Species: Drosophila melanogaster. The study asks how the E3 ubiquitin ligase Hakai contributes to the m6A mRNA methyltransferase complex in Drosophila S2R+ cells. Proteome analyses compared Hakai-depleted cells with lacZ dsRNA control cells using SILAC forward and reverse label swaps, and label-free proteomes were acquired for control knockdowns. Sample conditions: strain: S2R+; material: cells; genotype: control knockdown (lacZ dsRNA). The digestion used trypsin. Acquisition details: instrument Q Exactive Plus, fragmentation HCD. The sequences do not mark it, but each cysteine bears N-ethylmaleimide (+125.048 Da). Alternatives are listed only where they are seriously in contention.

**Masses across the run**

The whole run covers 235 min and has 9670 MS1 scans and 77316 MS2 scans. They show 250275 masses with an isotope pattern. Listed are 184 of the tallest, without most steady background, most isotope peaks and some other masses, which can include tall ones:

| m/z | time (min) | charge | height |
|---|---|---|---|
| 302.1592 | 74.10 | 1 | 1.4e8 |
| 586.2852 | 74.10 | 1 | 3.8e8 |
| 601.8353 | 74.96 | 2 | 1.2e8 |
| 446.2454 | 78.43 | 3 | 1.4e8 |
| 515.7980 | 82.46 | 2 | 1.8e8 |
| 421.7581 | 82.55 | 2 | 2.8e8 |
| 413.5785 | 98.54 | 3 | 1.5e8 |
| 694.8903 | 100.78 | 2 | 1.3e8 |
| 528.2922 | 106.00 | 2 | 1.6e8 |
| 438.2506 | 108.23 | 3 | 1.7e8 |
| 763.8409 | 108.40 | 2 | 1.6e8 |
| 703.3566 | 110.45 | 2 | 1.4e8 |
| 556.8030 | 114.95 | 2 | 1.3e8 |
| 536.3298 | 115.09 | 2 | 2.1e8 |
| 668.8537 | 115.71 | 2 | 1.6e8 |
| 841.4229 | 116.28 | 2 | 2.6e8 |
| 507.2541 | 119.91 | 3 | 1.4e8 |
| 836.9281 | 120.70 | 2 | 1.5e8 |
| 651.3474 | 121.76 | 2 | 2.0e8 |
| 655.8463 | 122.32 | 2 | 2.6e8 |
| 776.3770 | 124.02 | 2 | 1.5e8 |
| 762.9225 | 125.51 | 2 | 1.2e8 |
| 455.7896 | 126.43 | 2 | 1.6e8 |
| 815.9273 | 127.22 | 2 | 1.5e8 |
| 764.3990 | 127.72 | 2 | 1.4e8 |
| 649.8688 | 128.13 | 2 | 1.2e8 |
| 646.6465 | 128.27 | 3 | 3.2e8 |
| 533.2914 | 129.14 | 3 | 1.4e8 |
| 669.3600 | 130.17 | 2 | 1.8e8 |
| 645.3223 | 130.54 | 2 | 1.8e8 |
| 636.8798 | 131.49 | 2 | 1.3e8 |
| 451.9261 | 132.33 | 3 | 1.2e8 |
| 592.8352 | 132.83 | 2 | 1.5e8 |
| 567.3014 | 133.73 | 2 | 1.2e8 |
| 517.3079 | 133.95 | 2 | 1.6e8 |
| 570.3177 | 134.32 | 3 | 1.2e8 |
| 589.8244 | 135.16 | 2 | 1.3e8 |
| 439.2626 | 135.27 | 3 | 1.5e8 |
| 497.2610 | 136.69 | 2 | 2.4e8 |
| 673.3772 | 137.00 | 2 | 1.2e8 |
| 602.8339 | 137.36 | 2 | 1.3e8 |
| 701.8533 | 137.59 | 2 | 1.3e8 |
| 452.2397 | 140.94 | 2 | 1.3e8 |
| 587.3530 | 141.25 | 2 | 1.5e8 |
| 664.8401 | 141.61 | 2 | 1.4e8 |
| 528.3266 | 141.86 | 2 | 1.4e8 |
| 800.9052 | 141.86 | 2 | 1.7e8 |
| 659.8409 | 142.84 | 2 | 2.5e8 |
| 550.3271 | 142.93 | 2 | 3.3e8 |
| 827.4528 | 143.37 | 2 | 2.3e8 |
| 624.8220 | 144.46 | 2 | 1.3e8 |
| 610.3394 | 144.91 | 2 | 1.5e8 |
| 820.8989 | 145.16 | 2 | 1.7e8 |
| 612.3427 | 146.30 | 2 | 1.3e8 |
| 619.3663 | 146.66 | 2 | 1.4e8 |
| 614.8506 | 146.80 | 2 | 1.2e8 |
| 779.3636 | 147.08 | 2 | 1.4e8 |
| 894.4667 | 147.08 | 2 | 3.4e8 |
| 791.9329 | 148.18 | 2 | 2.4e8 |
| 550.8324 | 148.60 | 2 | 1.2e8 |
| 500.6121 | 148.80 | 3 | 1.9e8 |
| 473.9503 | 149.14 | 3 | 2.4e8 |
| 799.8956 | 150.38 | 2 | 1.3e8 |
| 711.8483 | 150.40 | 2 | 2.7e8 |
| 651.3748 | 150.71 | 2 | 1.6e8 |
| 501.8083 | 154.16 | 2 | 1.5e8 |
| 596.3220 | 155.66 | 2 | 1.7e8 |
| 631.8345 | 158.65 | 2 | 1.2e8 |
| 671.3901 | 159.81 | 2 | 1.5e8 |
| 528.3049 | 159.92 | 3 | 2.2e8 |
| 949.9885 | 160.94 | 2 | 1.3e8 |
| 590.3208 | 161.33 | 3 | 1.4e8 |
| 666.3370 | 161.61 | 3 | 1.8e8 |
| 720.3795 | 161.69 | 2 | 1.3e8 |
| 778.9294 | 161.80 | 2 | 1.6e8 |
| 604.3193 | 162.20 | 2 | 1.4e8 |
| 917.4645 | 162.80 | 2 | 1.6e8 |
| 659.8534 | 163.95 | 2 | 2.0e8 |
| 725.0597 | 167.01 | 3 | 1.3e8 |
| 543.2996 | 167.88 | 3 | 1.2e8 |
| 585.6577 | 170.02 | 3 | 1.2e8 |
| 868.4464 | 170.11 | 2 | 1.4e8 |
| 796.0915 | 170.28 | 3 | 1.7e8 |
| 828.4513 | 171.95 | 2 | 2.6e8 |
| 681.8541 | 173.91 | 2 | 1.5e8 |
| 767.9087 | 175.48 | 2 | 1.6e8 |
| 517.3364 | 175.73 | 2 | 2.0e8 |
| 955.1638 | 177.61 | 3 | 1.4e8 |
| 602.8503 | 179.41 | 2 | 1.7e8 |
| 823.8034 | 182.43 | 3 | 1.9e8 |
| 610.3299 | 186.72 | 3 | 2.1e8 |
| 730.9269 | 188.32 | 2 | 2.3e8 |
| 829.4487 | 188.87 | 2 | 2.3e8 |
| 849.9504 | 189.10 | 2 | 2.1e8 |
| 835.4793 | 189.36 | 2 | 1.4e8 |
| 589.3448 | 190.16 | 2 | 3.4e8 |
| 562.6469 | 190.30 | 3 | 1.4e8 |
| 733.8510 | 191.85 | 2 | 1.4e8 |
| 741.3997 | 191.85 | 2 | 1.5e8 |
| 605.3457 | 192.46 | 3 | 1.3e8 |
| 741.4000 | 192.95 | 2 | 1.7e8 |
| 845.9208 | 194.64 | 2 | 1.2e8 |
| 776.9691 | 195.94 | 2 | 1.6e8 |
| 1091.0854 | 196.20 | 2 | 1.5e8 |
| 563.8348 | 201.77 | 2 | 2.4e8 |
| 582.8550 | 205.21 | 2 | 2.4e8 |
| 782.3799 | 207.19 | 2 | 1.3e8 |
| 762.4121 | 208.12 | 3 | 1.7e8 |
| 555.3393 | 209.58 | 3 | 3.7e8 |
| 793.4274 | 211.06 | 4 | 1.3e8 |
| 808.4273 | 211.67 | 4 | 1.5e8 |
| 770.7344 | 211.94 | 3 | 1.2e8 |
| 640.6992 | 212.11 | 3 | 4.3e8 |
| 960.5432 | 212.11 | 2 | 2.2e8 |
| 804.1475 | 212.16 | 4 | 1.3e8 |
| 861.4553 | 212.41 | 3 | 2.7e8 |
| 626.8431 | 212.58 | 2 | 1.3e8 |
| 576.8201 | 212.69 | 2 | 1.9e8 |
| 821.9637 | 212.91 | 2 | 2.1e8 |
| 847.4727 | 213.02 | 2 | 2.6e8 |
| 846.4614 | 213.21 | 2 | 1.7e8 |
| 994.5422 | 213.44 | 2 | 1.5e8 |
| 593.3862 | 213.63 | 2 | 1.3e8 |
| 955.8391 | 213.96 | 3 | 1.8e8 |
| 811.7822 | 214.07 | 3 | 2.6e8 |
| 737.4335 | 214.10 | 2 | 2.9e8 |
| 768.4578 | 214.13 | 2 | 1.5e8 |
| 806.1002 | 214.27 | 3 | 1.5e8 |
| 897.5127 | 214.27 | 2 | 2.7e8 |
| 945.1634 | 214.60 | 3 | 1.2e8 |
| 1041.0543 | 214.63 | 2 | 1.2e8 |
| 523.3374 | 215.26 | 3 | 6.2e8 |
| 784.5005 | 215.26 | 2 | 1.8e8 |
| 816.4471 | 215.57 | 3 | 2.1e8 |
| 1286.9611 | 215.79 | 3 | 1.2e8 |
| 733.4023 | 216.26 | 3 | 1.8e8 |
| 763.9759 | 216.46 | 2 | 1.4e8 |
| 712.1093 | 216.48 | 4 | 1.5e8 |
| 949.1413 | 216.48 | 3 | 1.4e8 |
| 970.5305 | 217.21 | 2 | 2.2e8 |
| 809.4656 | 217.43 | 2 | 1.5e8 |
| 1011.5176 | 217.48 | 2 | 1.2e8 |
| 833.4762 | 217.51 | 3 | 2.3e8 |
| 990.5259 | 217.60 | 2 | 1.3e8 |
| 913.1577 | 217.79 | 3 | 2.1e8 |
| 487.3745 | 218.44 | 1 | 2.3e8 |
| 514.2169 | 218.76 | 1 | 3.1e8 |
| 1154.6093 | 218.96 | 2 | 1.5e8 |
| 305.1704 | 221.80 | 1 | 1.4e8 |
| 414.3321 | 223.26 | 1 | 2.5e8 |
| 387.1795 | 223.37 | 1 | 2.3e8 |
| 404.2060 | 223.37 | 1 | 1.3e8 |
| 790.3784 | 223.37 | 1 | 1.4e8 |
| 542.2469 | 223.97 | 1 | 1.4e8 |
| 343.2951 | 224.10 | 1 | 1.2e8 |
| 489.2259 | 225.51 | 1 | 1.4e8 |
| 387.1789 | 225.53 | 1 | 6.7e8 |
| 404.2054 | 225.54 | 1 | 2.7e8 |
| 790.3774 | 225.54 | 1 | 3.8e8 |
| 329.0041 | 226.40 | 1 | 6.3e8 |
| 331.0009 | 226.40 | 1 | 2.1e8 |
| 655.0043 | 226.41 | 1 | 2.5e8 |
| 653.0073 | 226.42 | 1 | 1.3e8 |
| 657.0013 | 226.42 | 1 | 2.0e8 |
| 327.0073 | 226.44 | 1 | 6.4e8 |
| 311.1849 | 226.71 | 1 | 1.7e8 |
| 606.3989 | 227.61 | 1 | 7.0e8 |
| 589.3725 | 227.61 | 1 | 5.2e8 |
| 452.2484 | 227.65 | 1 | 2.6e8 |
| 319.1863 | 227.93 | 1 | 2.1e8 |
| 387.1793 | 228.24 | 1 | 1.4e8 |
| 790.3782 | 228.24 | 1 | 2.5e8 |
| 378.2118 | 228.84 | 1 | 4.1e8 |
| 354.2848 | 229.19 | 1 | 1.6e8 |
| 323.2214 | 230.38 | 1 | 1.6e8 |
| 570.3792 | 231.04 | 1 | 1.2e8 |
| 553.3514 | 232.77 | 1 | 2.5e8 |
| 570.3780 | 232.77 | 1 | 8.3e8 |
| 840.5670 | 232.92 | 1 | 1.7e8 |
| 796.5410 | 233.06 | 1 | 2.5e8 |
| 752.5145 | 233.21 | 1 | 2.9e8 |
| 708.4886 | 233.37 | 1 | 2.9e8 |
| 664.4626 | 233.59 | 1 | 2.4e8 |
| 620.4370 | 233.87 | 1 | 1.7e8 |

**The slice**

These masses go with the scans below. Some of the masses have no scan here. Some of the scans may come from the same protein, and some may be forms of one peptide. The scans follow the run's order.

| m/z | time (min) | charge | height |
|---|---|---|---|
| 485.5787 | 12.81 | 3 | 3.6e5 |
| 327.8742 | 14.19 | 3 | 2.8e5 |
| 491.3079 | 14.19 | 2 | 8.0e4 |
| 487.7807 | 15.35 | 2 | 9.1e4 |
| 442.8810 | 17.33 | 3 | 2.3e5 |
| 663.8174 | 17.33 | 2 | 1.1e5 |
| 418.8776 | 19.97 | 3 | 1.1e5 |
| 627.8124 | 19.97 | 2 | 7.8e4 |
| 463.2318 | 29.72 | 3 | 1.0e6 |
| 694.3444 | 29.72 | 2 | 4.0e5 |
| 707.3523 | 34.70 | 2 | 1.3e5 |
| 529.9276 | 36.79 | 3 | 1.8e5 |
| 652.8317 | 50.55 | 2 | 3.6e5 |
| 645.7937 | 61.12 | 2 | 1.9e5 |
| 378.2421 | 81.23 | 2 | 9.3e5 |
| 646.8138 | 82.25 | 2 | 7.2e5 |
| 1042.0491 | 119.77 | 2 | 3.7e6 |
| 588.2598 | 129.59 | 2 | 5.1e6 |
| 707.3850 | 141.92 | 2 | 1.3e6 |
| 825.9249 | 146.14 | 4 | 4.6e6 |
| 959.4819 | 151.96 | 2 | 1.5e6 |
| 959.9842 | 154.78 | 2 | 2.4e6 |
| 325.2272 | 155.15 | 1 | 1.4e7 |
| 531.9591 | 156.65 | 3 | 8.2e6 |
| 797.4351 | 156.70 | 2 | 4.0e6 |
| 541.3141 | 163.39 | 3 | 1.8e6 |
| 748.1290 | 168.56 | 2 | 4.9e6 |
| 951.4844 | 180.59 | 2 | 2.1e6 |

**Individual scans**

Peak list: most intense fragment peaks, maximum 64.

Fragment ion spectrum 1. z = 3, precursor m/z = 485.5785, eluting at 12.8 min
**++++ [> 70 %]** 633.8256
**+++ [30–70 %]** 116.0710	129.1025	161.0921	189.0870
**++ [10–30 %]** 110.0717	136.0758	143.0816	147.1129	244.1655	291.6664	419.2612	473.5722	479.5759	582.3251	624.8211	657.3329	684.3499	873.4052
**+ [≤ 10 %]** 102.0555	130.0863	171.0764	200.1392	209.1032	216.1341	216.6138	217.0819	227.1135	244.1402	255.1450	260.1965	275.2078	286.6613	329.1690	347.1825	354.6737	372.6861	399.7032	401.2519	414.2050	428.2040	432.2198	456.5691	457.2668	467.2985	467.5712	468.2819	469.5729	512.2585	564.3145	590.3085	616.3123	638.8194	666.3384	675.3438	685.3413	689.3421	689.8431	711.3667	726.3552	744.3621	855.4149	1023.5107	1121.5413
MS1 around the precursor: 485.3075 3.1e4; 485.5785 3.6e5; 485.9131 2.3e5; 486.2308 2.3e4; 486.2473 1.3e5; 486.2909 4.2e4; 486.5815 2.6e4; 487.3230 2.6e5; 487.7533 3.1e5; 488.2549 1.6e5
Explained peaks: y1 +K = 147.1129; y2 +K = 275.2078; y4 +GS = 419.2612; y5 +Y = 582.3251; y5(2+) = 291.6664; y6 +E = 711.3667; y7(2+) +S = 399.7032; y8 +G = 855.4149; y10 +PA = 1023.5107; y10(2+) = 512.2585; y11(2+) +R = 590.3085; y12(2+) +S = 633.8256; y13(2+) +T = 684.3499; y13(3+) = 456.5691; b2 +ST = 189.0870; b4 +SR = 432.2198; b4(2+) = 216.6138; b7 +PAG = 657.3329; b7(2+) = 329.1690; b8 +S = 744.3621; b8(2+) = 372.6861; b9 +E = 873.4052; y1-H2O = 129.1025; y1-NH3 = 130.0863; y4-H2O = 401.2519; y5-H2O = 564.3145; y6-H2O(2+) = 347.1825; y12-H2O(2+) = 624.8211; y13-H2O(2+) = 675.3438; b2-H2O = 171.0764; b4-H2O = 414.2050; b8-H2O = 726.3552; b9-H2O(2+) = 428.2040; a2 = 161.0921; parent-H2O(3+) = 479.5759; int. SK = 216.1341; int. SE = 217.0819; int. SR = 244.1402; immonium E = 102.0555; immonium Y = 136.0758
Top hit: STSRPAGSEYGSKK
Assignment confidence: 99%
Competing matches: none close
Source protein: RRP12-like protein (CG2691, Q9VYA7)

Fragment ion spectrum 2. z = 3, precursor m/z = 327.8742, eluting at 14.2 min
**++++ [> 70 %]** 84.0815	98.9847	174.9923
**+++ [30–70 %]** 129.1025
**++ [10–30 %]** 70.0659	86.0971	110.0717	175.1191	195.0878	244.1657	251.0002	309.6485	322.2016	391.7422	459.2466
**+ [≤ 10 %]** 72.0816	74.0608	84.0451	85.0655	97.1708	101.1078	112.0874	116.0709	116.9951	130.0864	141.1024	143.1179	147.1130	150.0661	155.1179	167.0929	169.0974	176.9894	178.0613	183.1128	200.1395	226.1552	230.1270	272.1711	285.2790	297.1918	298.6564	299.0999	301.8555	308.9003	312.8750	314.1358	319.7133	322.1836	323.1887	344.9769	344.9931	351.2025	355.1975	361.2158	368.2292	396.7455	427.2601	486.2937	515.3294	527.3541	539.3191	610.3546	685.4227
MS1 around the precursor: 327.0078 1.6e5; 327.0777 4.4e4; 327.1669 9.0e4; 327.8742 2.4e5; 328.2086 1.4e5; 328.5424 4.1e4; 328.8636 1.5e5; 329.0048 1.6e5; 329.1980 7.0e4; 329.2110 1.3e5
Explained peaks: y1 +K = 147.1130; y1(2+) = 74.0608; y2 +P = 244.1657; y4 +LE = 486.2937; y6 +AK = 685.4227; y7(2+) +P = 391.7422; y8(2+) +A = 427.2601; b2 +KA = 200.1395; b3 +P = 297.1918; b4 +A = 368.2292; y1-H2O = 129.1025; y1-NH3 = 130.0864; y2-H2O = 226.1552; y3-H2O = 355.1975; b2-NH3 = 183.1128; b4-NH3 = 351.2025; b7-NH3(2+) = 361.2158; a1 = 101.1078; parent-NH3(3+) = 322.2016; int. PAKLE = 539.3191; immonium P = 70.0659; immonium E-H2O = 84.0451; immonium K-NH3 = 84.0815; immonium L/I = 86.0971
Top hit: KAPAKLEPK
Assignment confidence: 99%
Competing matches: none close
Source protein: LD25668p (east-RB, D0Z755)

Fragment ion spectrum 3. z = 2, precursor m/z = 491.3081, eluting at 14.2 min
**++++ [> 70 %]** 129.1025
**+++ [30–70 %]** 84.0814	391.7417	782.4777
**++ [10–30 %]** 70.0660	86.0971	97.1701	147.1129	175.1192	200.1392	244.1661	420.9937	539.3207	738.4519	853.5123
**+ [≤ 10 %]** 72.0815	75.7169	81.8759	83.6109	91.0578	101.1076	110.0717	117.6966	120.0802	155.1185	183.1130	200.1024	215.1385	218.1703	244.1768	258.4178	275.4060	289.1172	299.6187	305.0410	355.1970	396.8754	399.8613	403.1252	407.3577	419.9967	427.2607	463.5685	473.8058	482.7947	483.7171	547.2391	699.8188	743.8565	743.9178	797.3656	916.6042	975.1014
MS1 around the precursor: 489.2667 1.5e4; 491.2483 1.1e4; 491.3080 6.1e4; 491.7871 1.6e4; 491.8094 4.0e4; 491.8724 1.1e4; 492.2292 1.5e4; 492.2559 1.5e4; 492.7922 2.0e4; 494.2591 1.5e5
The same neutral mass as scan 2, in a different charge state and at about the same time. The peaks in common include scan 2's b2, y1, y2, y7(2+) and y8(2+).
Explained peaks: y1 +K = 147.1129; y2 +P = 244.1661; y7 = 782.4777; y7(2+) = 391.7417; y8 +A = 853.5123; y8(2+) = 427.2607; b2 +KA = 200.1392; b7 = 738.4519; y1-H2O = 129.1025; y3-H2O = 355.1970; b2-NH3 = 183.1130; a1 = 101.1076; parent-NH3(2+) = 482.7947; int. PAKLE = 539.3207; immonium P = 70.0660; immonium K-NH3 = 84.0814; immonium L/I = 86.0971
Top hit: KAPAKLEPK
Assignment confidence: 95%
Competing matches: none close
Source protein: LD25668p (east-RB, D0Z755)

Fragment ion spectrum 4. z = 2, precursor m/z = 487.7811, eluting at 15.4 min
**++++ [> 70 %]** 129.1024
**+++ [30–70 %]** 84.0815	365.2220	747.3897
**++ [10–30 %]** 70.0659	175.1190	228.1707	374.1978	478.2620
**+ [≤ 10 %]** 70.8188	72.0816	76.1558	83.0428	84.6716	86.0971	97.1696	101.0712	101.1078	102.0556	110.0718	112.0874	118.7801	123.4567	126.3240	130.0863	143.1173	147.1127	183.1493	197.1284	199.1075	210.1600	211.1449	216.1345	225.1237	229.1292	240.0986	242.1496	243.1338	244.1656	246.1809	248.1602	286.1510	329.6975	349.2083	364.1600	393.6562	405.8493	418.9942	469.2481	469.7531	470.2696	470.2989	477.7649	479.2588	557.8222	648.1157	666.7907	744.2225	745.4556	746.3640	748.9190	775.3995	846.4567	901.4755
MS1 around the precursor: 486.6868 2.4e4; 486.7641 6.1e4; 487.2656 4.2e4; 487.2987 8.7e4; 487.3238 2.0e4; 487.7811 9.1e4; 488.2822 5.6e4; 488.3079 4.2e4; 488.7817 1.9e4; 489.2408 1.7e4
Explained peaks: y1 +K = 147.1127; y2 +T = 248.1602; y3 +T = 349.2083; y7 = 747.3897; y7(2+) = 374.1978; y8 +V = 846.4567; b2 +KV = 228.1707; y1-H2O = 129.1024; y1-NH3 = 130.0863; b2-H2O = 210.1600; b2-NH3 = 211.1449; a1 = 101.1078; immonium P = 70.0659; immonium V = 72.0816; immonium K-NH3 = 84.0815; immonium E = 102.0556
Top hit: KVPTAETTK
Assignment confidence: 70%
Competing matches: none close
Source protein: Dikar, isoform F (dikar, M9PEI6), if the peptide is right

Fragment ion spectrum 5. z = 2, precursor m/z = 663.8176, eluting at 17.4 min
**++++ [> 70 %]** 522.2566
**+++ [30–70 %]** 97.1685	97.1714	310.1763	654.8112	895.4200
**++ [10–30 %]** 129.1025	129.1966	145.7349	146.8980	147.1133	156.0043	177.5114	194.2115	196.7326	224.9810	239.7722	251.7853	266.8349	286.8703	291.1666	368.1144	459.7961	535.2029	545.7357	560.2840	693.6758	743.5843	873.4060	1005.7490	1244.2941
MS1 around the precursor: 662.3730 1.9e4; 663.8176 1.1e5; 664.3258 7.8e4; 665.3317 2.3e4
Relative to scan 1, this peptide measures about 128.09 Da lighter. Recurring here: scan 1's b9 and y1. Shifted by that mass: that scan's y4 to 291.1666 (y3 here), y10 to 895.4200 (y9 here).
Explained peaks: y1 +K = 147.1133; y3 +GS = 291.1666; y9 = 895.4200; b9 = 873.4060; y1-H2O = 129.1025; parent-H2O(2+) = 654.8112
Top hit: STSRPAGSEYGSK
Assignment confidence: 90%
Competing matches: none close
Source protein: RRP12-like protein (CG2691, Q9VYA7)

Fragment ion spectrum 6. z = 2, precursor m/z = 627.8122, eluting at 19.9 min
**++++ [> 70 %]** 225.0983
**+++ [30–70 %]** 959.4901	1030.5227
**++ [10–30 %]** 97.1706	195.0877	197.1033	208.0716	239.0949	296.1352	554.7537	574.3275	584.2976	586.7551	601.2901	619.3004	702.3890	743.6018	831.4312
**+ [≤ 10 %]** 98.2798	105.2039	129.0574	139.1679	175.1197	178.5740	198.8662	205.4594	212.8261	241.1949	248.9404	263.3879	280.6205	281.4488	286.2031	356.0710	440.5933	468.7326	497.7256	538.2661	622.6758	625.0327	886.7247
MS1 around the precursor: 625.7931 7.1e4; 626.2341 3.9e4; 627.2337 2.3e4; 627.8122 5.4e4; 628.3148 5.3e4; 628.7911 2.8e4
Explained peaks: y1 +R = 175.1197; y5 = 574.3275; y6 +Q = 702.3890; y7 +E = 831.4312; y8 +Q = 959.4901; y9 +A = 1030.5227; y10(2+) +H = 584.2976; b2 +SH = 225.0983; b3 +A = 296.1352; a2 = 197.1033; parent-NH3(2+) = 619.3004
Top hit: SHAQEQAINTR
Assignment confidence: 99%
Competing matches: none close
Source protein: LD25668p (east-RB, D0Z755)

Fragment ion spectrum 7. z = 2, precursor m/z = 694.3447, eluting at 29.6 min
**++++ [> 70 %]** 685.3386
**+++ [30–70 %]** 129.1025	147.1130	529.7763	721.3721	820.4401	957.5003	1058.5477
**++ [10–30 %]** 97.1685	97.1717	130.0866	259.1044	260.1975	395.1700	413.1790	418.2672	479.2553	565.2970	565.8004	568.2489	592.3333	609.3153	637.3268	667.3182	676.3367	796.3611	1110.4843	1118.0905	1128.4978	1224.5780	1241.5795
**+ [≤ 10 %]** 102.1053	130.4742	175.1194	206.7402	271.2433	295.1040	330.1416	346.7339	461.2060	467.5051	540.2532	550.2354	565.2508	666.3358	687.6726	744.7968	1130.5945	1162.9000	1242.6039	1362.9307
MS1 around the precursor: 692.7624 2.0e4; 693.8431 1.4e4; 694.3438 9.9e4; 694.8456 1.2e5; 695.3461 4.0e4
Explained peaks: y1 +K = 147.1130; y2 +L = 260.1975; y4 +GT = 418.2672; y6 +SS = 592.3333; y7 +E = 721.3721; y8 +V = 820.4401; y9 +H = 957.5003; y9(2+) = 479.2553; y10 +T = 1058.5477; y10(2+) = 529.7763; y11(2+) +A = 565.2970; y13(2+) +GS = 637.3268; b4 = 259.1044; b5 +A = 330.1416; b7 +TH = 568.2489; b8 +V = 667.3182; b9 +E = 796.3611; b13 = 1128.4978; b14 +L = 1241.5795; y1-H2O = 129.1025; y1-NH3 = 130.0866; b6-H2O = 413.1790; b7-H2O = 550.2354; b13-H2O = 1110.4843; a7 = 540.2532; parent-H2O(2+) = 685.3386; y11(2+) iso1 = 565.8004
Top hit: GGGSATHVESSGTLK
Assignment confidence: 99%
Competing matches: none close
Source protein: LD25668p (east-RB, D0Z755)

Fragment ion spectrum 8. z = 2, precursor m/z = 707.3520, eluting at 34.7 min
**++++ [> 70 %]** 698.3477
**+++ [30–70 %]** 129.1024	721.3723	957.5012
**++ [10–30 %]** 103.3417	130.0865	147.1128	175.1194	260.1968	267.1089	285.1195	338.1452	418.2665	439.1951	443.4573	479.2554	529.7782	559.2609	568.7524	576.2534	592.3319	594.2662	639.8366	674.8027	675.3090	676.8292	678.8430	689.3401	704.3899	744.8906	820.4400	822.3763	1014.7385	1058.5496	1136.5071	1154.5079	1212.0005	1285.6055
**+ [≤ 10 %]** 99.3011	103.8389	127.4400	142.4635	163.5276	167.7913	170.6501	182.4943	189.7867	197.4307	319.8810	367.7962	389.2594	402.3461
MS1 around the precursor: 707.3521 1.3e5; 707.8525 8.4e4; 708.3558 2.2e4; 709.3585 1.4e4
Compared with scan 7, the neutral mass is about 26.01 Da heavier. Recurring here: that scan's y4, y6, y7, y8, y9, y9(2+), y10 and y10(2+). Moved by the same mass: that scan's b4 to 285.1195, b7 to 594.2662, b9 to 822.3763, b13 to 1154.5079.
Explained peaks: y1 +K = 147.1128; y2 +L = 260.1968; y4 +GT = 418.2665; y6 +SS = 592.3319; y7 +E = 721.3723; y8 +V = 820.4400; y9 +H = 957.5012; y9(2+) = 479.2554; y10 +T = 1058.5496; y10(2+) = 529.7782; b4 = 285.1195; b7 +ATH = 594.2662; b9 +VE = 822.3763; b13 = 1154.5079; y1-H2O = 129.1024; y1-NH3 = 130.0865; b4-H2O = 267.1089; b5-H2O = 338.1452; b6-H2O = 439.1951; b7-H2O = 576.2534; b13-H2O = 1136.5071; b13-H2O(2+) = 568.7524; parent-H2O(2+) = 698.3477
Top hit: (+26.02)-GGGSATHVESSGTLK
Assignment confidence: 70%
Competing matches: none close
Source protein: LD25668p (east-RB, D0Z755), if the peptide is right

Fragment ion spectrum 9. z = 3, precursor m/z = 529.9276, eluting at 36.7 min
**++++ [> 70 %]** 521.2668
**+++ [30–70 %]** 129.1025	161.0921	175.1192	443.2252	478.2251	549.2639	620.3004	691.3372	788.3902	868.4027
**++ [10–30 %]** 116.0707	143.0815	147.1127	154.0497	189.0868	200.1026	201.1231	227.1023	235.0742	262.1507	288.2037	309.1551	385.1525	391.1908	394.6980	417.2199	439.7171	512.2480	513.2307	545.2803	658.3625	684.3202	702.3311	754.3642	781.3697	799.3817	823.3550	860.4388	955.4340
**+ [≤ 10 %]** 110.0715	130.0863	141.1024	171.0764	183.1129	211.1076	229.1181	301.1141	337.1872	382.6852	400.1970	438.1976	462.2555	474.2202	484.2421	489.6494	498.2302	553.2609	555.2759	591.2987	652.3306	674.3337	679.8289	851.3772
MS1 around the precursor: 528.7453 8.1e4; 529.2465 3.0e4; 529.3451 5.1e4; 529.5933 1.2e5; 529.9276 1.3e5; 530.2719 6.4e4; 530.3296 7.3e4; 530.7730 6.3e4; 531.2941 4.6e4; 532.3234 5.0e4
Explained peaks: y1 +R = 175.1192; y2 +S = 262.1507; y3 +E = 391.1908; y4 +S = 478.2251; y5 +A = 549.2639; y6 +A = 620.3004; y7 +A = 691.3372; y8 +P = 788.3902; y8(2+) = 394.6980; y9(2+) +P = 443.2252; y13(2+) = 679.8289; b2 +EV = 229.1181; b6 = 702.3311; b7 +P = 799.3817; b7(2+) = 400.1970; b9(2+) +PA = 484.2421; b11(2+) +AA = 555.2759; b2-H2O = 211.1076; b6-H2O = 684.3202; b7-H2O = 781.3697; b8-H2O(2+) = 439.7171; a2 = 201.1231; a6 = 674.3337; int. AA = 143.0815; int. EP = 227.1023; int. PPAA = 337.1872; int. KSEE = 474.2202
Top hit: EVKSEEPPAAASESR via the M+1 peak
Assignment confidence: 99%
Competing matches: none close
Source protein: LD25668p (east-RB, D0Z755)

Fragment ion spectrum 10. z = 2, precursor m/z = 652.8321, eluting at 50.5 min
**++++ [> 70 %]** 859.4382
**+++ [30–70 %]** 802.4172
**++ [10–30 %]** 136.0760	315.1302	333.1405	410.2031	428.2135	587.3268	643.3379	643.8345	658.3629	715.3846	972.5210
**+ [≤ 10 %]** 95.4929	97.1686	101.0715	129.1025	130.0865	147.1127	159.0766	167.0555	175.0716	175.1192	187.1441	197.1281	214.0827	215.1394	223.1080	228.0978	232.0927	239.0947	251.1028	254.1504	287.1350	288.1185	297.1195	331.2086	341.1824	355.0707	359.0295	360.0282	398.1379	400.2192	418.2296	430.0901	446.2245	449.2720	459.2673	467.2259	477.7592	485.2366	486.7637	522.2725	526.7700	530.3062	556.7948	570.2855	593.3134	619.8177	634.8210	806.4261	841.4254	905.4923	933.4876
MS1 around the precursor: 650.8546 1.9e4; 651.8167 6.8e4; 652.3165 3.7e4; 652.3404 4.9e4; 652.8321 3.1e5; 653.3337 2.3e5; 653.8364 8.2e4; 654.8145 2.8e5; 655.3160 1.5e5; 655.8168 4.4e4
Explained peaks: y1 +R = 175.1192; y3 +GV = 331.2086; y5 +GA = 459.2673; y6 +A = 530.3062; y7 +G = 587.3268; y8 +A = 658.3629; y9 +G = 715.3846; y10 +S = 802.4172; y11 +G = 859.4382; y12 +L = 972.5210; y12(2+) = 486.7637; b2 +SS = 175.0716; b3 +G = 232.0927; b4 +T = 333.1405; b5 +L = 446.2245; y11-H2O = 841.4254; y12-H2O(2+) = 477.7592; y14-H2O(2+) = 556.7948; b3-H2O = 214.0827; b4-H2O = 315.1302; b5-H2O = 428.2135; b6-H2O = 485.2366; a5 = 418.2296; int. GT = 159.0766; int. TL-CO = 187.1441; int. TL-H2O = 197.1281; int. TL = 215.1394
Top hit: SSGTLGSGAGAGAGVR
Assignment confidence: 99%
Competing matches: none close
Source protein: LD25668p (east-RB, D0Z755)

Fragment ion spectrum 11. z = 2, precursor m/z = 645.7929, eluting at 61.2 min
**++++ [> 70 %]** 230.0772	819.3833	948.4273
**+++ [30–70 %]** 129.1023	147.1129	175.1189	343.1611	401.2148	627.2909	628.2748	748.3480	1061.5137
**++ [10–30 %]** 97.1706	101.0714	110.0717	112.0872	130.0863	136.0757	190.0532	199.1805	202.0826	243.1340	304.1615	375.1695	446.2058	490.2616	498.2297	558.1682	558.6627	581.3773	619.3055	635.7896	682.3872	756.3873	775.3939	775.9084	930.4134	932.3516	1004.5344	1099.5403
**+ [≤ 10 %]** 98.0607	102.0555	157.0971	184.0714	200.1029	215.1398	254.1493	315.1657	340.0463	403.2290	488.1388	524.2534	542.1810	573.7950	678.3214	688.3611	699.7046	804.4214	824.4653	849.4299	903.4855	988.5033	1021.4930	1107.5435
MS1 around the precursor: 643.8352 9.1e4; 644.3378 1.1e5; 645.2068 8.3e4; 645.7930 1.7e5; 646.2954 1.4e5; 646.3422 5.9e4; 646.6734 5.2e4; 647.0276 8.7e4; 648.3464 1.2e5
Explained peaks: y1 +R = 175.1189; y2 +E = 304.1615; y3 +V = 403.2290; y4 +S = 490.2616; y5 +E = 619.3055; y6 +E = 748.3480; y7 +A = 819.3833; y8 +E = 948.4273; y9 +I = 1061.5137; b2 +ND = 230.0772; b3 +I = 343.1611; y8-H2O = 930.4134; a2 = 202.0826; a3 = 315.1657; int. IE-CO = 215.1398; int. IE = 243.1340; immonium E = 102.0555; immonium R-NH3 = 112.0872
Top hit: NDIEAEESVER
Assignment confidence: 99%
Competing matches: none close
Source protein: LD25668p (east-RB, D0Z755)

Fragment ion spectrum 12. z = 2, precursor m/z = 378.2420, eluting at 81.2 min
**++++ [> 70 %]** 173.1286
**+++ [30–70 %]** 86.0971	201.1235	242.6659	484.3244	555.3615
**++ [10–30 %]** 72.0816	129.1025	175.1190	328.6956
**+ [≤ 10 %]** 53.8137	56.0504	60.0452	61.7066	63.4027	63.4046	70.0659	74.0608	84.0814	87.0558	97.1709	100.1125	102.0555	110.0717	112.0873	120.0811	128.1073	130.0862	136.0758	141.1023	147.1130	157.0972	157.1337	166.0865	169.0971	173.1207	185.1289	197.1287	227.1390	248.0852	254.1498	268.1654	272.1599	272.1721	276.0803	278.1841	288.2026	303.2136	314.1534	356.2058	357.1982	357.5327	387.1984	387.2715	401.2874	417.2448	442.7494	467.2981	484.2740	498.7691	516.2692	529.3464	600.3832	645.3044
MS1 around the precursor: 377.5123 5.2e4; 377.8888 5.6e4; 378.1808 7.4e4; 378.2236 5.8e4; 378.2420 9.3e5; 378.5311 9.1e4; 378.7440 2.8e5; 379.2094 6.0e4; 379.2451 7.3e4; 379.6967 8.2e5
Explained peaks: y1 +R = 175.1190; y2 +I = 288.2026; y3 +V = 387.2715; y4 +P = 484.3244; y4(2+) = 242.6659; y5 +A = 555.3615; y5(2+) = 278.1841; b2 +SL = 201.1235; b3 +A = 272.1599; y4-NH3 = 467.2981; b3-H2O = 254.1498; a1 = 60.0452; a2 = 173.1286; int. AP-CO = 141.1023; int. LA-CO = 157.1337; int. AP = 169.0971; int. LA = 185.1289; int. PV = 197.1287; int. APV = 268.1654; immonium P = 70.0659; immonium V = 72.0816; immonium L/I = 86.0971; immonium R-NH3 = 112.0873
Top hit: SLAPVIR
Assignment confidence: 70%
Competing matches: none close
Source protein: LD25668p (east-RB, D0Z755), if the peptide is right

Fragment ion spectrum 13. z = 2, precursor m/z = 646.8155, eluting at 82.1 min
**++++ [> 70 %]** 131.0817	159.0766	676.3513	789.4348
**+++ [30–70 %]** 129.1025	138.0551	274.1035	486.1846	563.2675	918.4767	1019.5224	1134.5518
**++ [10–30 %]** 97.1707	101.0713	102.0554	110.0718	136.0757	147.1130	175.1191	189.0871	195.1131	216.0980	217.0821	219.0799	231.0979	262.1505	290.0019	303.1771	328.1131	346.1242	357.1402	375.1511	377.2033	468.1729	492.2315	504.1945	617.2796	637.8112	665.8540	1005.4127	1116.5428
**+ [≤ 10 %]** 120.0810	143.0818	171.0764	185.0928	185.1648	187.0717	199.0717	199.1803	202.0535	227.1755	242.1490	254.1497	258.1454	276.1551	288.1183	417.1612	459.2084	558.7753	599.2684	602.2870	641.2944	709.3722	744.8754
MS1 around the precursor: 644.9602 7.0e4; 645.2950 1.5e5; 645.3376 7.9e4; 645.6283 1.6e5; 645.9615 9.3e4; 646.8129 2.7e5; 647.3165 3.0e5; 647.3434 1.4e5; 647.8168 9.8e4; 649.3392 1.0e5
Explained peaks: y1 +K = 147.1130; y2 +E = 276.1551; y3 +T = 377.2033; y4 +D = 492.2315; y5 +A = 563.2675; y6 +I = 676.3513; y7 +I = 789.4348; y8 +E = 918.4767; y9 +T = 1019.5224; y10 +D = 1134.5518; b2 +SA = 159.0766; b3 +D = 274.1035; b4 +T = 375.1511; b5 +E = 504.1945; b6 +I = 617.2796; y1-H2O = 129.1025; y2-H2O = 258.1454; y10-H2O = 1116.5428; y10-H2O(2+) = 558.7753; b4-H2O = 357.1402; b5-H2O = 486.1846; b6-H2O = 599.2684; a2 = 131.0817; parent-H2O(2+) = 637.8112; int. AD = 187.0717; int. DT-CO = 189.0871; int. DT-H2O = 199.0717; int. II-CO = 199.1803; int. DT = 217.0821; int. II = 227.1755; int. TE = 231.0979; int. ADT = 288.1183; int. DTE-H2O = 328.1131; int. DTE = 346.1242; int. ADTE = 417.1612; int. DTEI = 459.2084; immonium E = 102.0554
Top hit: SADTEIIADTEK
Assignment confidence: 99%
Competing matches: none close
Source protein: LD25668p (east-RB, D0Z755)

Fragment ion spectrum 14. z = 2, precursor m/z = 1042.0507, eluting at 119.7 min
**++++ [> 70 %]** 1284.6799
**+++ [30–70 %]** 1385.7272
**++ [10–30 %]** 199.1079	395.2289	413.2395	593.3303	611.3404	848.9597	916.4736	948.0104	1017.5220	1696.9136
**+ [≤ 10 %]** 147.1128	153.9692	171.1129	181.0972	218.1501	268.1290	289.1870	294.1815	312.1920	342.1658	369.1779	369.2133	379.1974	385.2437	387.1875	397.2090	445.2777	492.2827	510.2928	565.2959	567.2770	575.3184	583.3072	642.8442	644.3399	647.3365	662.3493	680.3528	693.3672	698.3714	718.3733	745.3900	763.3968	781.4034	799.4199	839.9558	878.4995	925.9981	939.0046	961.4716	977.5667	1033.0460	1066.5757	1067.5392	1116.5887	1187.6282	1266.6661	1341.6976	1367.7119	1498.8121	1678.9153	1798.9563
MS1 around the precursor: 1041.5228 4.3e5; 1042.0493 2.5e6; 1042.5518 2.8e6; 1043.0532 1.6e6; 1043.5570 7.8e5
Explained peaks: y1 +K = 147.1128; y2 +A = 218.1501; y3 +A = 289.1870; y5 +GV = 445.2777; y7 +SD = 647.3365; y8 +A = 718.3733; y10 +PT = 916.4736; y11 +T = 1017.5220; y12 +V = 1116.5887; y13 +A = 1187.6282; y14 +P = 1284.6799; y14(2+) = 642.8442; y15 +T = 1385.7272; y15(2+) = 693.3672; y16 +L = 1498.8121; y18 +PT = 1696.9136; y18(2+) = 848.9597; y20(2+) +PT = 948.0104; b4 = 387.1875; b7 +PTL = 698.3714; b8 +T = 799.4199; b11 +PAV = 1066.5757; y14-H2O = 1266.6661; y15-H2O = 1367.7119; y18-H2O = 1678.9153; y18-H2O(2+) = 839.9558; y20-H2O(2+) = 939.0046; b3-H2O = 268.1290; b4-H2O = 369.1779; b6-H2O = 567.2770; b8-H2O = 781.4034; parent-H2O(2+) = 1033.0460; int. AV = 171.1129; int. TP-H2O = 181.0972; int. TP = 199.1079; int. PTL-H2O = 294.1815; int. PTL = 312.1920; int. TPAV = 369.2133; int. TPTP = 397.2090; int. TPTL = 413.2395; int. PTPTL = 510.2928; int. PTPTLT = 611.3404
Top hit: STPTPTLTPAVTPTASDGVAAK
Assignment confidence: 99%
Competing matches: none close
Source protein: LD25668p (east-RB, D0Z755)

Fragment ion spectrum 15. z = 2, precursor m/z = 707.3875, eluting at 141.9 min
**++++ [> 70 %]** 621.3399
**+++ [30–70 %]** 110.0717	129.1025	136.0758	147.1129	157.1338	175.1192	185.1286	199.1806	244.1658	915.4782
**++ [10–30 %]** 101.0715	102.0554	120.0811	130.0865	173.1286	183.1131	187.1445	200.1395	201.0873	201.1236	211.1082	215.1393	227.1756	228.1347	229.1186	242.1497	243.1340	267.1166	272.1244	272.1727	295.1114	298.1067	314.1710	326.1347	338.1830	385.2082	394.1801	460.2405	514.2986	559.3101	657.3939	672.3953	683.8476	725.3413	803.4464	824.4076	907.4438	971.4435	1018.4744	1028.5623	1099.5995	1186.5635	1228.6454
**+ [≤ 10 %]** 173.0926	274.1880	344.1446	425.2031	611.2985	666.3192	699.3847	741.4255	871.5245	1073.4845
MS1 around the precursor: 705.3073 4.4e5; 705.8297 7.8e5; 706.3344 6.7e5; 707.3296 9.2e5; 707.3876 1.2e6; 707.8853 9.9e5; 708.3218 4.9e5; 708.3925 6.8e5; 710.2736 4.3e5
Explained peaks: y1 +K = 147.1129; y2 +P = 244.1658; y4 +SE = 460.2405; y5 +V = 559.3101; y6 +L = 672.3953; y8 +NE = 915.4782; y9 +L = 1028.5623; y10 +A = 1099.5995; y11 +E = 1228.6454; b2 +LA = 185.1286; b3 +E = 314.1710; b4 +A = 385.2082; y1-H2O = 129.1025; y1-NH3 = 130.0865; a2 = 157.1338; int. AEA = 272.1244; immonium E = 102.0554
Top hit: LAEALNELVSEPK via the M+1 peak
Assignment confidence: 99%
Competing matches: none close
Source protein: Dikar, isoform F (dikar, M9PEI6)

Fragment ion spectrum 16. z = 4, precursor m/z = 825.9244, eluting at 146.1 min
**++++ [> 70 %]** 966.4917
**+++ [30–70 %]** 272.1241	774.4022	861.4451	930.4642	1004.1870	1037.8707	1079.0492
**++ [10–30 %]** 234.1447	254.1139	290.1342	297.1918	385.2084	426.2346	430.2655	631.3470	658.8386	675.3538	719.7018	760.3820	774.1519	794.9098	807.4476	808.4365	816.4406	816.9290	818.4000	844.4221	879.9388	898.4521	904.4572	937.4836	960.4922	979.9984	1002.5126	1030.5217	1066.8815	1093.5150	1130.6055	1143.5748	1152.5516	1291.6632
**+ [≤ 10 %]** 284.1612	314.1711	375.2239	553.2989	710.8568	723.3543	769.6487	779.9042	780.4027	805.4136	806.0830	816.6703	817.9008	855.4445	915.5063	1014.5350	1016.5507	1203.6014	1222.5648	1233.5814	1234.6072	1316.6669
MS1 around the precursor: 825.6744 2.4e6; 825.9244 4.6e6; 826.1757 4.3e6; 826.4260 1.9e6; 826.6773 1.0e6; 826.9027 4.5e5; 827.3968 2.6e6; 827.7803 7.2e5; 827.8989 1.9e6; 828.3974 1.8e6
Explained peaks: y2 +SK = 234.1447; y4 +PV = 430.2655; y6 +SN = 631.3470; y7 +E = 760.3820; y9 +EL = 1002.5126; y10 +K = 1130.6055; y12 +GE = 1316.6669; y12(2+) = 658.8386; y13(2+) +E = 723.3543; y14(2+) +L = 779.9042; y15(2+) +E = 844.4221; y16(2+) +A = 879.9388; y17(2+) +T = 930.4642; y18(2+) +V = 979.9984; y19(2+) +T = 1030.5217; y20(2+) +P = 1079.0492; y20(3+) = 719.7018; y22(3+) +KE = 805.4136; y24(2+) +PA = 1291.6632; y24(3+) = 861.4451; y25(3+) +E = 904.4572; y26(3+) +V = 937.4836; y27(3+) +S = 966.4917; y28(3+) +L = 1004.1870; y29(3+) +T = 1037.8707; y30(3+) +S = 1066.8815; b3 +TST = 290.1342; b3-H2O = 272.1241; b4-H2O = 385.2084; int. PVS = 284.1612; int. PAK = 297.1918; int. AEL = 314.1711; int. EPAK = 426.2346; y14(2+) iso1 = 780.4027
Top hit: TSTLSVEPAKEPTVTAELEGEKELESNPVSK via the M+1 peak
Assignment confidence: 99%
Competing matches: none close
Source protein: LD25668p (east-RB, D0Z755)

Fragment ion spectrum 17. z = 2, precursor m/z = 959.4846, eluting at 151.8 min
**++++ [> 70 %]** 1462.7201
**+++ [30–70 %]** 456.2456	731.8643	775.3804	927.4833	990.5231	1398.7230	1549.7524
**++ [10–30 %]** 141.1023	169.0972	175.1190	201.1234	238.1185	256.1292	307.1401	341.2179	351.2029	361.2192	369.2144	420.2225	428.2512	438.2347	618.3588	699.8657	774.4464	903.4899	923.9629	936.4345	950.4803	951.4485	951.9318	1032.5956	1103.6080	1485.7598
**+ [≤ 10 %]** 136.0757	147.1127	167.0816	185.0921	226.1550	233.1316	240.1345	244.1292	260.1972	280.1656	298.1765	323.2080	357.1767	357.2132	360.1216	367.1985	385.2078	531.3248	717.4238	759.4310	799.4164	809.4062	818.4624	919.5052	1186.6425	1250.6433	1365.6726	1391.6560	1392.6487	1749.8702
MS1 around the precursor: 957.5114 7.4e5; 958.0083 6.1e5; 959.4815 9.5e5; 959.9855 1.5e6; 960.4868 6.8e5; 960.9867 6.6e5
Explained peaks: y1 +R = 175.1190; y3 +SV = 361.2192; y5 +AV = 531.3248; y6 +S = 618.3588; y7 +V = 717.4238; y8 +G = 774.4464; y9 +E = 903.4899; y10 +S = 990.5231; y11 +I = 1103.6080; y12 +M(+15.99) = 1250.6433; y13 +D = 1365.6726; y14 +P = 1462.7201; y14(2+) = 731.8643; y15 +S = 1549.7524; y15(2+) = 775.3804; y17 +SL = 1749.8702; y18(2+) +P = 923.9629; b2 +AP = 169.0972; b3 +S = 256.1292; b4 +L = 369.2144; b5 +S = 456.2456; y12-CH4SO = 1186.6425; y14-CH4SO = 1398.7230; y14-CH4SO(2+) = 699.8657; y15-CH4SO = 1485.7598; b3-H2O = 238.1185; b4-H2O = 351.2029; b5-H2O = 438.2347; a2 = 141.1023; a4 = 341.2179; a5 = 428.2512; parent-CH4SO(2+) = 927.4833; parent-H2O(2+) = 950.4803; int. PS-H2O = 167.0816; int. PS = 185.0921; int. SL = 201.1234; int. GVS = 244.1292; int. PSL-H2O = 280.1656; int. PSL = 298.1765; int. VSAV = 357.2132; int. PDM(+15.99) = 360.1216; int. PSLS = 385.2078
Top hit: APSLSPDM(+15.99)ISEGVSAVSVR
Assignment confidence: 99%
Competing matches: none close
Source protein: LD25668p (east-RB, D0Z755)

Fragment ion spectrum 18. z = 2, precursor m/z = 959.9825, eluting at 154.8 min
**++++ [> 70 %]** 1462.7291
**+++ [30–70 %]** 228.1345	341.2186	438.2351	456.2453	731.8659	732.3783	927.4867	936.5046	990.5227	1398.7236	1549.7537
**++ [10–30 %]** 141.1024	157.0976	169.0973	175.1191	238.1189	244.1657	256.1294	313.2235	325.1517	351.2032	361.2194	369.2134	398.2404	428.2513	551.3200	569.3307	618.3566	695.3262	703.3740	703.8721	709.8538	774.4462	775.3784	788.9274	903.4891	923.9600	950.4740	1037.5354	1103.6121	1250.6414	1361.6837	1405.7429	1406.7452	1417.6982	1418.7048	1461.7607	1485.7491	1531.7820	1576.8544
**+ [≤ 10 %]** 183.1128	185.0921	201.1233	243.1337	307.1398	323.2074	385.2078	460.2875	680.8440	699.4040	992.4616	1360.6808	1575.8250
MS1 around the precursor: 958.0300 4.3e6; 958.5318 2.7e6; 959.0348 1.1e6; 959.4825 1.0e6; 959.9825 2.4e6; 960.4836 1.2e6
Explained peaks: y1 +R = 175.1191; y3 +SV = 361.2194; y4 +V = 460.2875; y6 +SA = 618.3566; y8 +GV = 774.4462; y9 +E = 903.4891; y10 +S = 990.5227; y11 +I = 1103.6121; y12 +M(+15.99) = 1250.6414; y14 +PD = 1462.7291; y14(2+) = 731.8659; y15 +S = 1549.7537; y15(2+) = 775.3784; y18(2+) +PSL = 923.9600; b2 +AP = 169.0973; b3 +S = 256.1294; b4 +L = 369.2134; b5 +S = 456.2453; y14-CH4SO = 1398.7236; y15-CH4SO = 1485.7491; b3-H2O = 238.1189; b4-H2O = 351.2032; b5-H2O = 438.2351; a2 = 141.1024; a3 = 228.1345; a4 = 341.2186; a5 = 428.2513; parent-CH4SO(2+) = 927.4867; parent-H2O(2+) = 950.4740; int. GV = 157.0976; int. SL-H2O = 183.1128; int. PS = 185.0921; int. SL = 201.1233; int. PSLS = 385.2078
Top hit: APSLSPDM(+15.99)ISEGVSAVSVR via the M+1 peak
Assignment confidence: 99%
Competing matches: none close
Source protein: LD25668p (east-RB, D0Z755)

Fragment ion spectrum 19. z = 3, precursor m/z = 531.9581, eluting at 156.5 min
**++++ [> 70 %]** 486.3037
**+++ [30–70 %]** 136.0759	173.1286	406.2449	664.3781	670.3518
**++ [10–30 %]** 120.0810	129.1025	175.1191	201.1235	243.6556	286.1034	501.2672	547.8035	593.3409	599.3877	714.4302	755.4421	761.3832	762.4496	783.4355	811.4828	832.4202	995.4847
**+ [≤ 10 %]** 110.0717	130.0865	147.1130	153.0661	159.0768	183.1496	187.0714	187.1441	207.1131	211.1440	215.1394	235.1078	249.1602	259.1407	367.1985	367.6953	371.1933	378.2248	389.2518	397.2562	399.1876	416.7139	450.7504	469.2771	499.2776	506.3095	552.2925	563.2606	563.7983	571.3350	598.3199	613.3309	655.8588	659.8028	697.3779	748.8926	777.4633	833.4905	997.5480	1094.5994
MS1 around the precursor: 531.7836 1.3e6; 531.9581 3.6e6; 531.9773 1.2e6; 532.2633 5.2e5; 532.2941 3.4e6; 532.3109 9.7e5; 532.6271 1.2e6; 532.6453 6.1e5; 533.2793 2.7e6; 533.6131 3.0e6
Explained peaks: y1 +R = 175.1191; y3 +LT = 389.2518; y4 +P = 486.3037; y4(2+) = 243.6556; y5 +I = 599.3877; y6 +Y = 762.4496; y7 +A = 833.4905; b5 = 501.2672; b6 +P = 598.3199; b7 +Y = 761.3832; b8 +A = 832.4202; b8(2+) = 416.7139; b9 +Y = 995.4847; y2-NH3 = 259.1407; y4-NH3 = 469.2771; immonium Y = 136.0759
Top hit: SGKLDPYAYIPLTR
Assignment confidence: 99%
Competing matches: none close
Source protein: RRP12-like protein (CG2691, Q9VYA7)

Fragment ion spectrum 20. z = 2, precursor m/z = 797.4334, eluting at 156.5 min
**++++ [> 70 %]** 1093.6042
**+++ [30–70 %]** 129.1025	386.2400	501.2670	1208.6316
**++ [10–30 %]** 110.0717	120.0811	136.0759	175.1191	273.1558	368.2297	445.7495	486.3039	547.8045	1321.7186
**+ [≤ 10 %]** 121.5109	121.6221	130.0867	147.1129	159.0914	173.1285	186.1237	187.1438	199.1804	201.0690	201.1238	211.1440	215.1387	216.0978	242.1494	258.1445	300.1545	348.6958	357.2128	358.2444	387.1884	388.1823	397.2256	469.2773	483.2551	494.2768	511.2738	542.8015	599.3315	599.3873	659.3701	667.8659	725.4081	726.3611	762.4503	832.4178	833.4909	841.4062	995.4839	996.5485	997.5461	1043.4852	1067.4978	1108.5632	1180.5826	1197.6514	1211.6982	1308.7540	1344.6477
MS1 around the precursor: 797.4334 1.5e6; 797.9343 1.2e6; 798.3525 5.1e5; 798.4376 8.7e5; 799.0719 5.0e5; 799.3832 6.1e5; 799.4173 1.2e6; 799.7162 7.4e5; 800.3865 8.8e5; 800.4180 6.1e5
Same neutral mass as scan 19, in a different charge state and at about the same time. The peaks in common include scan 19's b5, b8, b9, y1, y4, y5, y6 and y7.
Explained peaks: y1 +R = 175.1191; y4 +PLT = 486.3039; y5 +I = 599.3873; y6 +Y = 762.4503; y7 +A = 833.4909; y8 +Y = 996.5485; y9 +P = 1093.6042; y10 +D = 1208.6316; y11 +L = 1321.7186; y12(2+) +K = 725.4081; b3 +SGK = 273.1558; b4 +L = 386.2400; b5 +D = 501.2670; b8 +PYA = 832.4178; b9 +Y = 995.4839; b10 +I = 1108.5632; y4-NH3 = 469.2773; b4-H2O = 368.2297; b5-H2O = 483.2551; a4 = 358.2444; int. GK = 186.1237; int. LT-CO = 187.1438; int. IP = 211.1440; int. LT = 215.1387; int. KLD = 357.2128; immonium Y = 136.0759; y8 iso1 = 997.5461
Top hit: SGKLDPYAYIPLTR
Assignment confidence: 99%
Competing matches: none close
Source protein: RRP12-like protein (CG2691, Q9VYA7)
Further peaks fit a co-eluting peptide: LIRDICCLYDTTTNHAQR, 3+, precursor 796.05. Ions: y4 = 511.2738; y6 = 726.3611; y9 = 1043.4852; b7 = 1067.4978; b8 = 1180.5826

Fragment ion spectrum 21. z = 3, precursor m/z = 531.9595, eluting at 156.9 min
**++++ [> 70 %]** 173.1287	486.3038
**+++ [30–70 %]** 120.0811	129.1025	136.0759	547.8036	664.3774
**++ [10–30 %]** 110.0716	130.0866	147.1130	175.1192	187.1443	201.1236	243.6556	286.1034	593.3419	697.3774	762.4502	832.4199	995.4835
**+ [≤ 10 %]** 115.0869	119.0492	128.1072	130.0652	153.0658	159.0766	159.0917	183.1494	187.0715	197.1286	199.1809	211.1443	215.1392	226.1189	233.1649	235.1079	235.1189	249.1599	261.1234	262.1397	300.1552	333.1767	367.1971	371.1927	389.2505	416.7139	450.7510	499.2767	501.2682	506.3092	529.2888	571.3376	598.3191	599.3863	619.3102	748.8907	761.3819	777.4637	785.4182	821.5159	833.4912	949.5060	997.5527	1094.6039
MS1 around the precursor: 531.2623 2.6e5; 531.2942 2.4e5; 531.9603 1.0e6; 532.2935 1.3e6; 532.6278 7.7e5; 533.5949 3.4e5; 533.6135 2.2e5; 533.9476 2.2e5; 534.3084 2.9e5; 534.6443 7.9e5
The same precursor as scan 19 and at about the same time. The peaks in common include scan 19's b9, y1, y3, y4, y4(2+), y5, y6 and y7.
Explained peaks: y1 +R = 175.1192; y3 +LT = 389.2505; y4 +P = 486.3038; y4(2+) = 243.6556; y5 +I = 599.3863; y6 +Y = 762.4502; y7 +A = 833.4912; b5 = 501.2682; b6 +P = 598.3191; b7 +Y = 761.3819; b8 +A = 832.4199; b8(2+) = 416.7139; b9 +Y = 995.4835; immonium Y = 136.0759
Top hit: SGKLDPYAYIPLTR
Assignment confidence: 99%
Competing matches: none close
Source protein: RRP12-like protein (CG2691, Q9VYA7)

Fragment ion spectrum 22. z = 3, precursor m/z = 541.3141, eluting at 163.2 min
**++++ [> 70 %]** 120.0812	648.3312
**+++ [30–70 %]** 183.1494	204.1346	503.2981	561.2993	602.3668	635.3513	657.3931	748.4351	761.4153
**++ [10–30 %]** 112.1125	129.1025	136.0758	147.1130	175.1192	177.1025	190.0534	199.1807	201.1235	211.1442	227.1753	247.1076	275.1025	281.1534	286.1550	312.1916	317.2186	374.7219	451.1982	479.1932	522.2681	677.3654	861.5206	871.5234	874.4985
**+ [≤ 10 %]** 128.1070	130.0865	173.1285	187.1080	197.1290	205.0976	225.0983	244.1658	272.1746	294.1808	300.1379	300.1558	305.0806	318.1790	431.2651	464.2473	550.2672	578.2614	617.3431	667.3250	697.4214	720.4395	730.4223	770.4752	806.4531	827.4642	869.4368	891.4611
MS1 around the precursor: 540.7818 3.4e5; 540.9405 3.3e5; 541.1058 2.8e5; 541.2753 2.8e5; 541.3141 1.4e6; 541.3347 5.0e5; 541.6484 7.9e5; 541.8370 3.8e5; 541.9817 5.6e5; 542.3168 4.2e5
Explained peaks: y1 +R = 175.1192; y4 +TTS = 464.2473; y5 +P = 561.2993; y5(2+) = 281.1534; y6 +S = 648.3312; y7 +I = 761.4153; y8 +I = 874.4985; b2 +HS = 225.0983; b4(2+) +SP = 205.0976; b5 +L = 522.2681; b6 +L = 635.3513; b6(2+) = 318.1790; b7 +L = 748.4351; b7(2+) = 374.7219; b8 +I = 861.5206; b8(2+) = 431.2651; b6-H2O = 617.3431; b7-H2O = 730.4223; a7 = 720.4395; int. PTT = 300.1558
Top hit: HSSPLLLIISPTTSR
Assignment confidence: 99%
Competing matches: none close
Source protein: LD25668p (east-RB, D0Z755)

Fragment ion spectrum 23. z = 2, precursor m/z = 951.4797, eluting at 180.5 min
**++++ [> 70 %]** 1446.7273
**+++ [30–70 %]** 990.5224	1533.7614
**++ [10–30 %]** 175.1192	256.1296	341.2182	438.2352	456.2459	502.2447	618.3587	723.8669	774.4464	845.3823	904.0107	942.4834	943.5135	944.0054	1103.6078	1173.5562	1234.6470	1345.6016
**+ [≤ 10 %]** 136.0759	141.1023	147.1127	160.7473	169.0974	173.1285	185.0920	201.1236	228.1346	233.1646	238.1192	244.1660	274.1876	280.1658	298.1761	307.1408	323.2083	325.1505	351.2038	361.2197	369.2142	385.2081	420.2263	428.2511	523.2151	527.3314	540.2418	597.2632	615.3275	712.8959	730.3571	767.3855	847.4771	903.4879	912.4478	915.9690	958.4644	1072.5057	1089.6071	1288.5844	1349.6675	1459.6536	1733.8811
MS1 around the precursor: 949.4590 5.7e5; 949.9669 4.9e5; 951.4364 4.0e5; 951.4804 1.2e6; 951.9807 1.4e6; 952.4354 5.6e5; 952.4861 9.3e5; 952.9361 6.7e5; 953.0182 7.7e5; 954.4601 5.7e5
Compared with scan 17, the neutral mass is about 16.01 Da lighter. Recurring here: scan 17's b5, y1, y3, y6, y8, y9, y10 and y11. Shifted by that mass, divided by the ion's charge: that scan's y12 to 1234.6470, y13 to 1349.6675, y14 to 1446.7273, y14(2+) to 723.8669, y15 to 1533.7614.
Explained peaks: y1 +R = 175.1192; y2 +V = 274.1876; y3 +S = 361.2197; y6 +SAV = 618.3587; y8 +GV = 774.4464; y9 +E = 903.4879; y10 +S = 990.5224; y11 +I = 1103.6078; y12 +M = 1234.6470; y13 +D = 1349.6675; y14 +P = 1446.7273; y14(2+) = 723.8669; y15 +S = 1533.7614; y15(2+) = 767.3855; y17 +SL = 1733.8811; y18(2+) +P = 915.9690; b2 +AP = 169.0974; b3 +S = 256.1296; b4 +L = 369.2142; b5 +S = 456.2459; b9 = 912.4478; b3-H2O = 238.1192; b4-H2O = 351.2038; b5-H2O = 438.2352; a2 = 141.1023; a3 = 228.1346; a4 = 341.2182; a5 = 428.2511; parent-H2O(2+) = 942.4834; int. SL-CO = 173.1285; int. PS = 185.0920; int. SL = 201.1236; int. PSL-H2O = 280.1658; int. PSL = 298.1761; int. PSLS = 385.2081
Top hit: APSLSPDMISEGVSAVSVR
Assignment confidence: 90%
Competing matches: none close
Source protein: LD25668p (east-RB, D0Z755)

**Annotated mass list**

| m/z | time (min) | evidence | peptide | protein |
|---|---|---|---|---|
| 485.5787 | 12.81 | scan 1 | STSRPAGSEYGSKK | CG2691 |
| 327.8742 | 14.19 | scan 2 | KAPAKLEPK | east-RB |
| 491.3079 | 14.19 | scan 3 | KAPAKLEPK | east-RB |
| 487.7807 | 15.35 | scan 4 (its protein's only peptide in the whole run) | KVPTAETTK (uncertain) | dikar, if the peptide is right (rests on one peptide) |
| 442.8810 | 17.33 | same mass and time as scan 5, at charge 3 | STSRPAGSEYGSK | CG2691 |
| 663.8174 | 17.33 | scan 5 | STSRPAGSEYGSK | CG2691 |
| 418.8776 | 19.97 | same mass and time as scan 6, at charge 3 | SHAQEQAINTR | east-RB |
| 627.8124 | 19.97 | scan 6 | SHAQEQAINTR | east-RB |
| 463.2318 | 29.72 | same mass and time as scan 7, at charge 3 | GGGSATHVESSGTLK | east-RB |
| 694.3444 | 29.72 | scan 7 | GGGSATHVESSGTLK | east-RB |
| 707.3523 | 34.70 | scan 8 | (+26.02)-GGGSATHVESSGTLK (uncertain) | east-RB, if the peptide is right |
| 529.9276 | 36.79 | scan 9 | EVKSEEPPAAASESR via the M+1 peak | east-RB |
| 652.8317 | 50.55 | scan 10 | SSGTLGSGAGAGAGVR | east-RB |
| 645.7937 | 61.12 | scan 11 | NDIEAEESVER | east-RB |
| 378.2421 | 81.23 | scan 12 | SLAPVIR (uncertain) | east-RB, if the peptide is right |
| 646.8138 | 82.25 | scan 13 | SADTEIIADTEK | east-RB |
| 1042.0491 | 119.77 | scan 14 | STPTPTLTPAVTPTASDGVAAK | east-RB |
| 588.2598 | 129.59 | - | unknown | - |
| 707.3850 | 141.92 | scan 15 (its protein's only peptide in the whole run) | LAEALNELVSEPK via the M+1 peak | dikar (rests on one peptide) |
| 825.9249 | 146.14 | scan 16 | TSTLSVEPAKEPTVTAELEGEKELESNPVSK via the M+1 peak | east-RB |
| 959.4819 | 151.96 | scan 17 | APSLSPDM(+15.99)ISEGVSAVSVR | east-RB |
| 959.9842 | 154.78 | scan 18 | APSLSPDM(+15.99)ISEGVSAVSVR via the M+1 peak | east-RB |
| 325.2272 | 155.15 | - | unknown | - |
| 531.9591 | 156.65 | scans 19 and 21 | SGKLDPYAYIPLTR | CG2691 |
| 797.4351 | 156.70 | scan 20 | SGKLDPYAYIPLTR | CG2691 |
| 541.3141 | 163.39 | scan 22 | HSSPLLLIISPTTSR | east-RB |
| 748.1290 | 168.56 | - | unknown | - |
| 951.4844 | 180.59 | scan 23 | APSLSPDMISEGVSAVSVR | east-RB |

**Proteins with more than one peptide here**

- Scans 1, 5, 19, 20 and 21: 3 peptides of RRP12-like protein (CG2691, Q9VYA7). These scans cover residues 1311-1324 and 1332-1345 of its 1384 residues.
- Scans 2, 3, 6, 7, 9, 10, 11, 13, 14, 16, 17, 18, 22 and 23: 11 peptides of LD25668p (east-RB, D0Z755). These scans cover residues 140-170, 174-195, 202-216, 262-276, 329-340, 401-411, 712-730, 804-812, 942-952, 1127-1141 and 1190-1205 of its 2391 residues. Scans 8 and 12 may belong here too.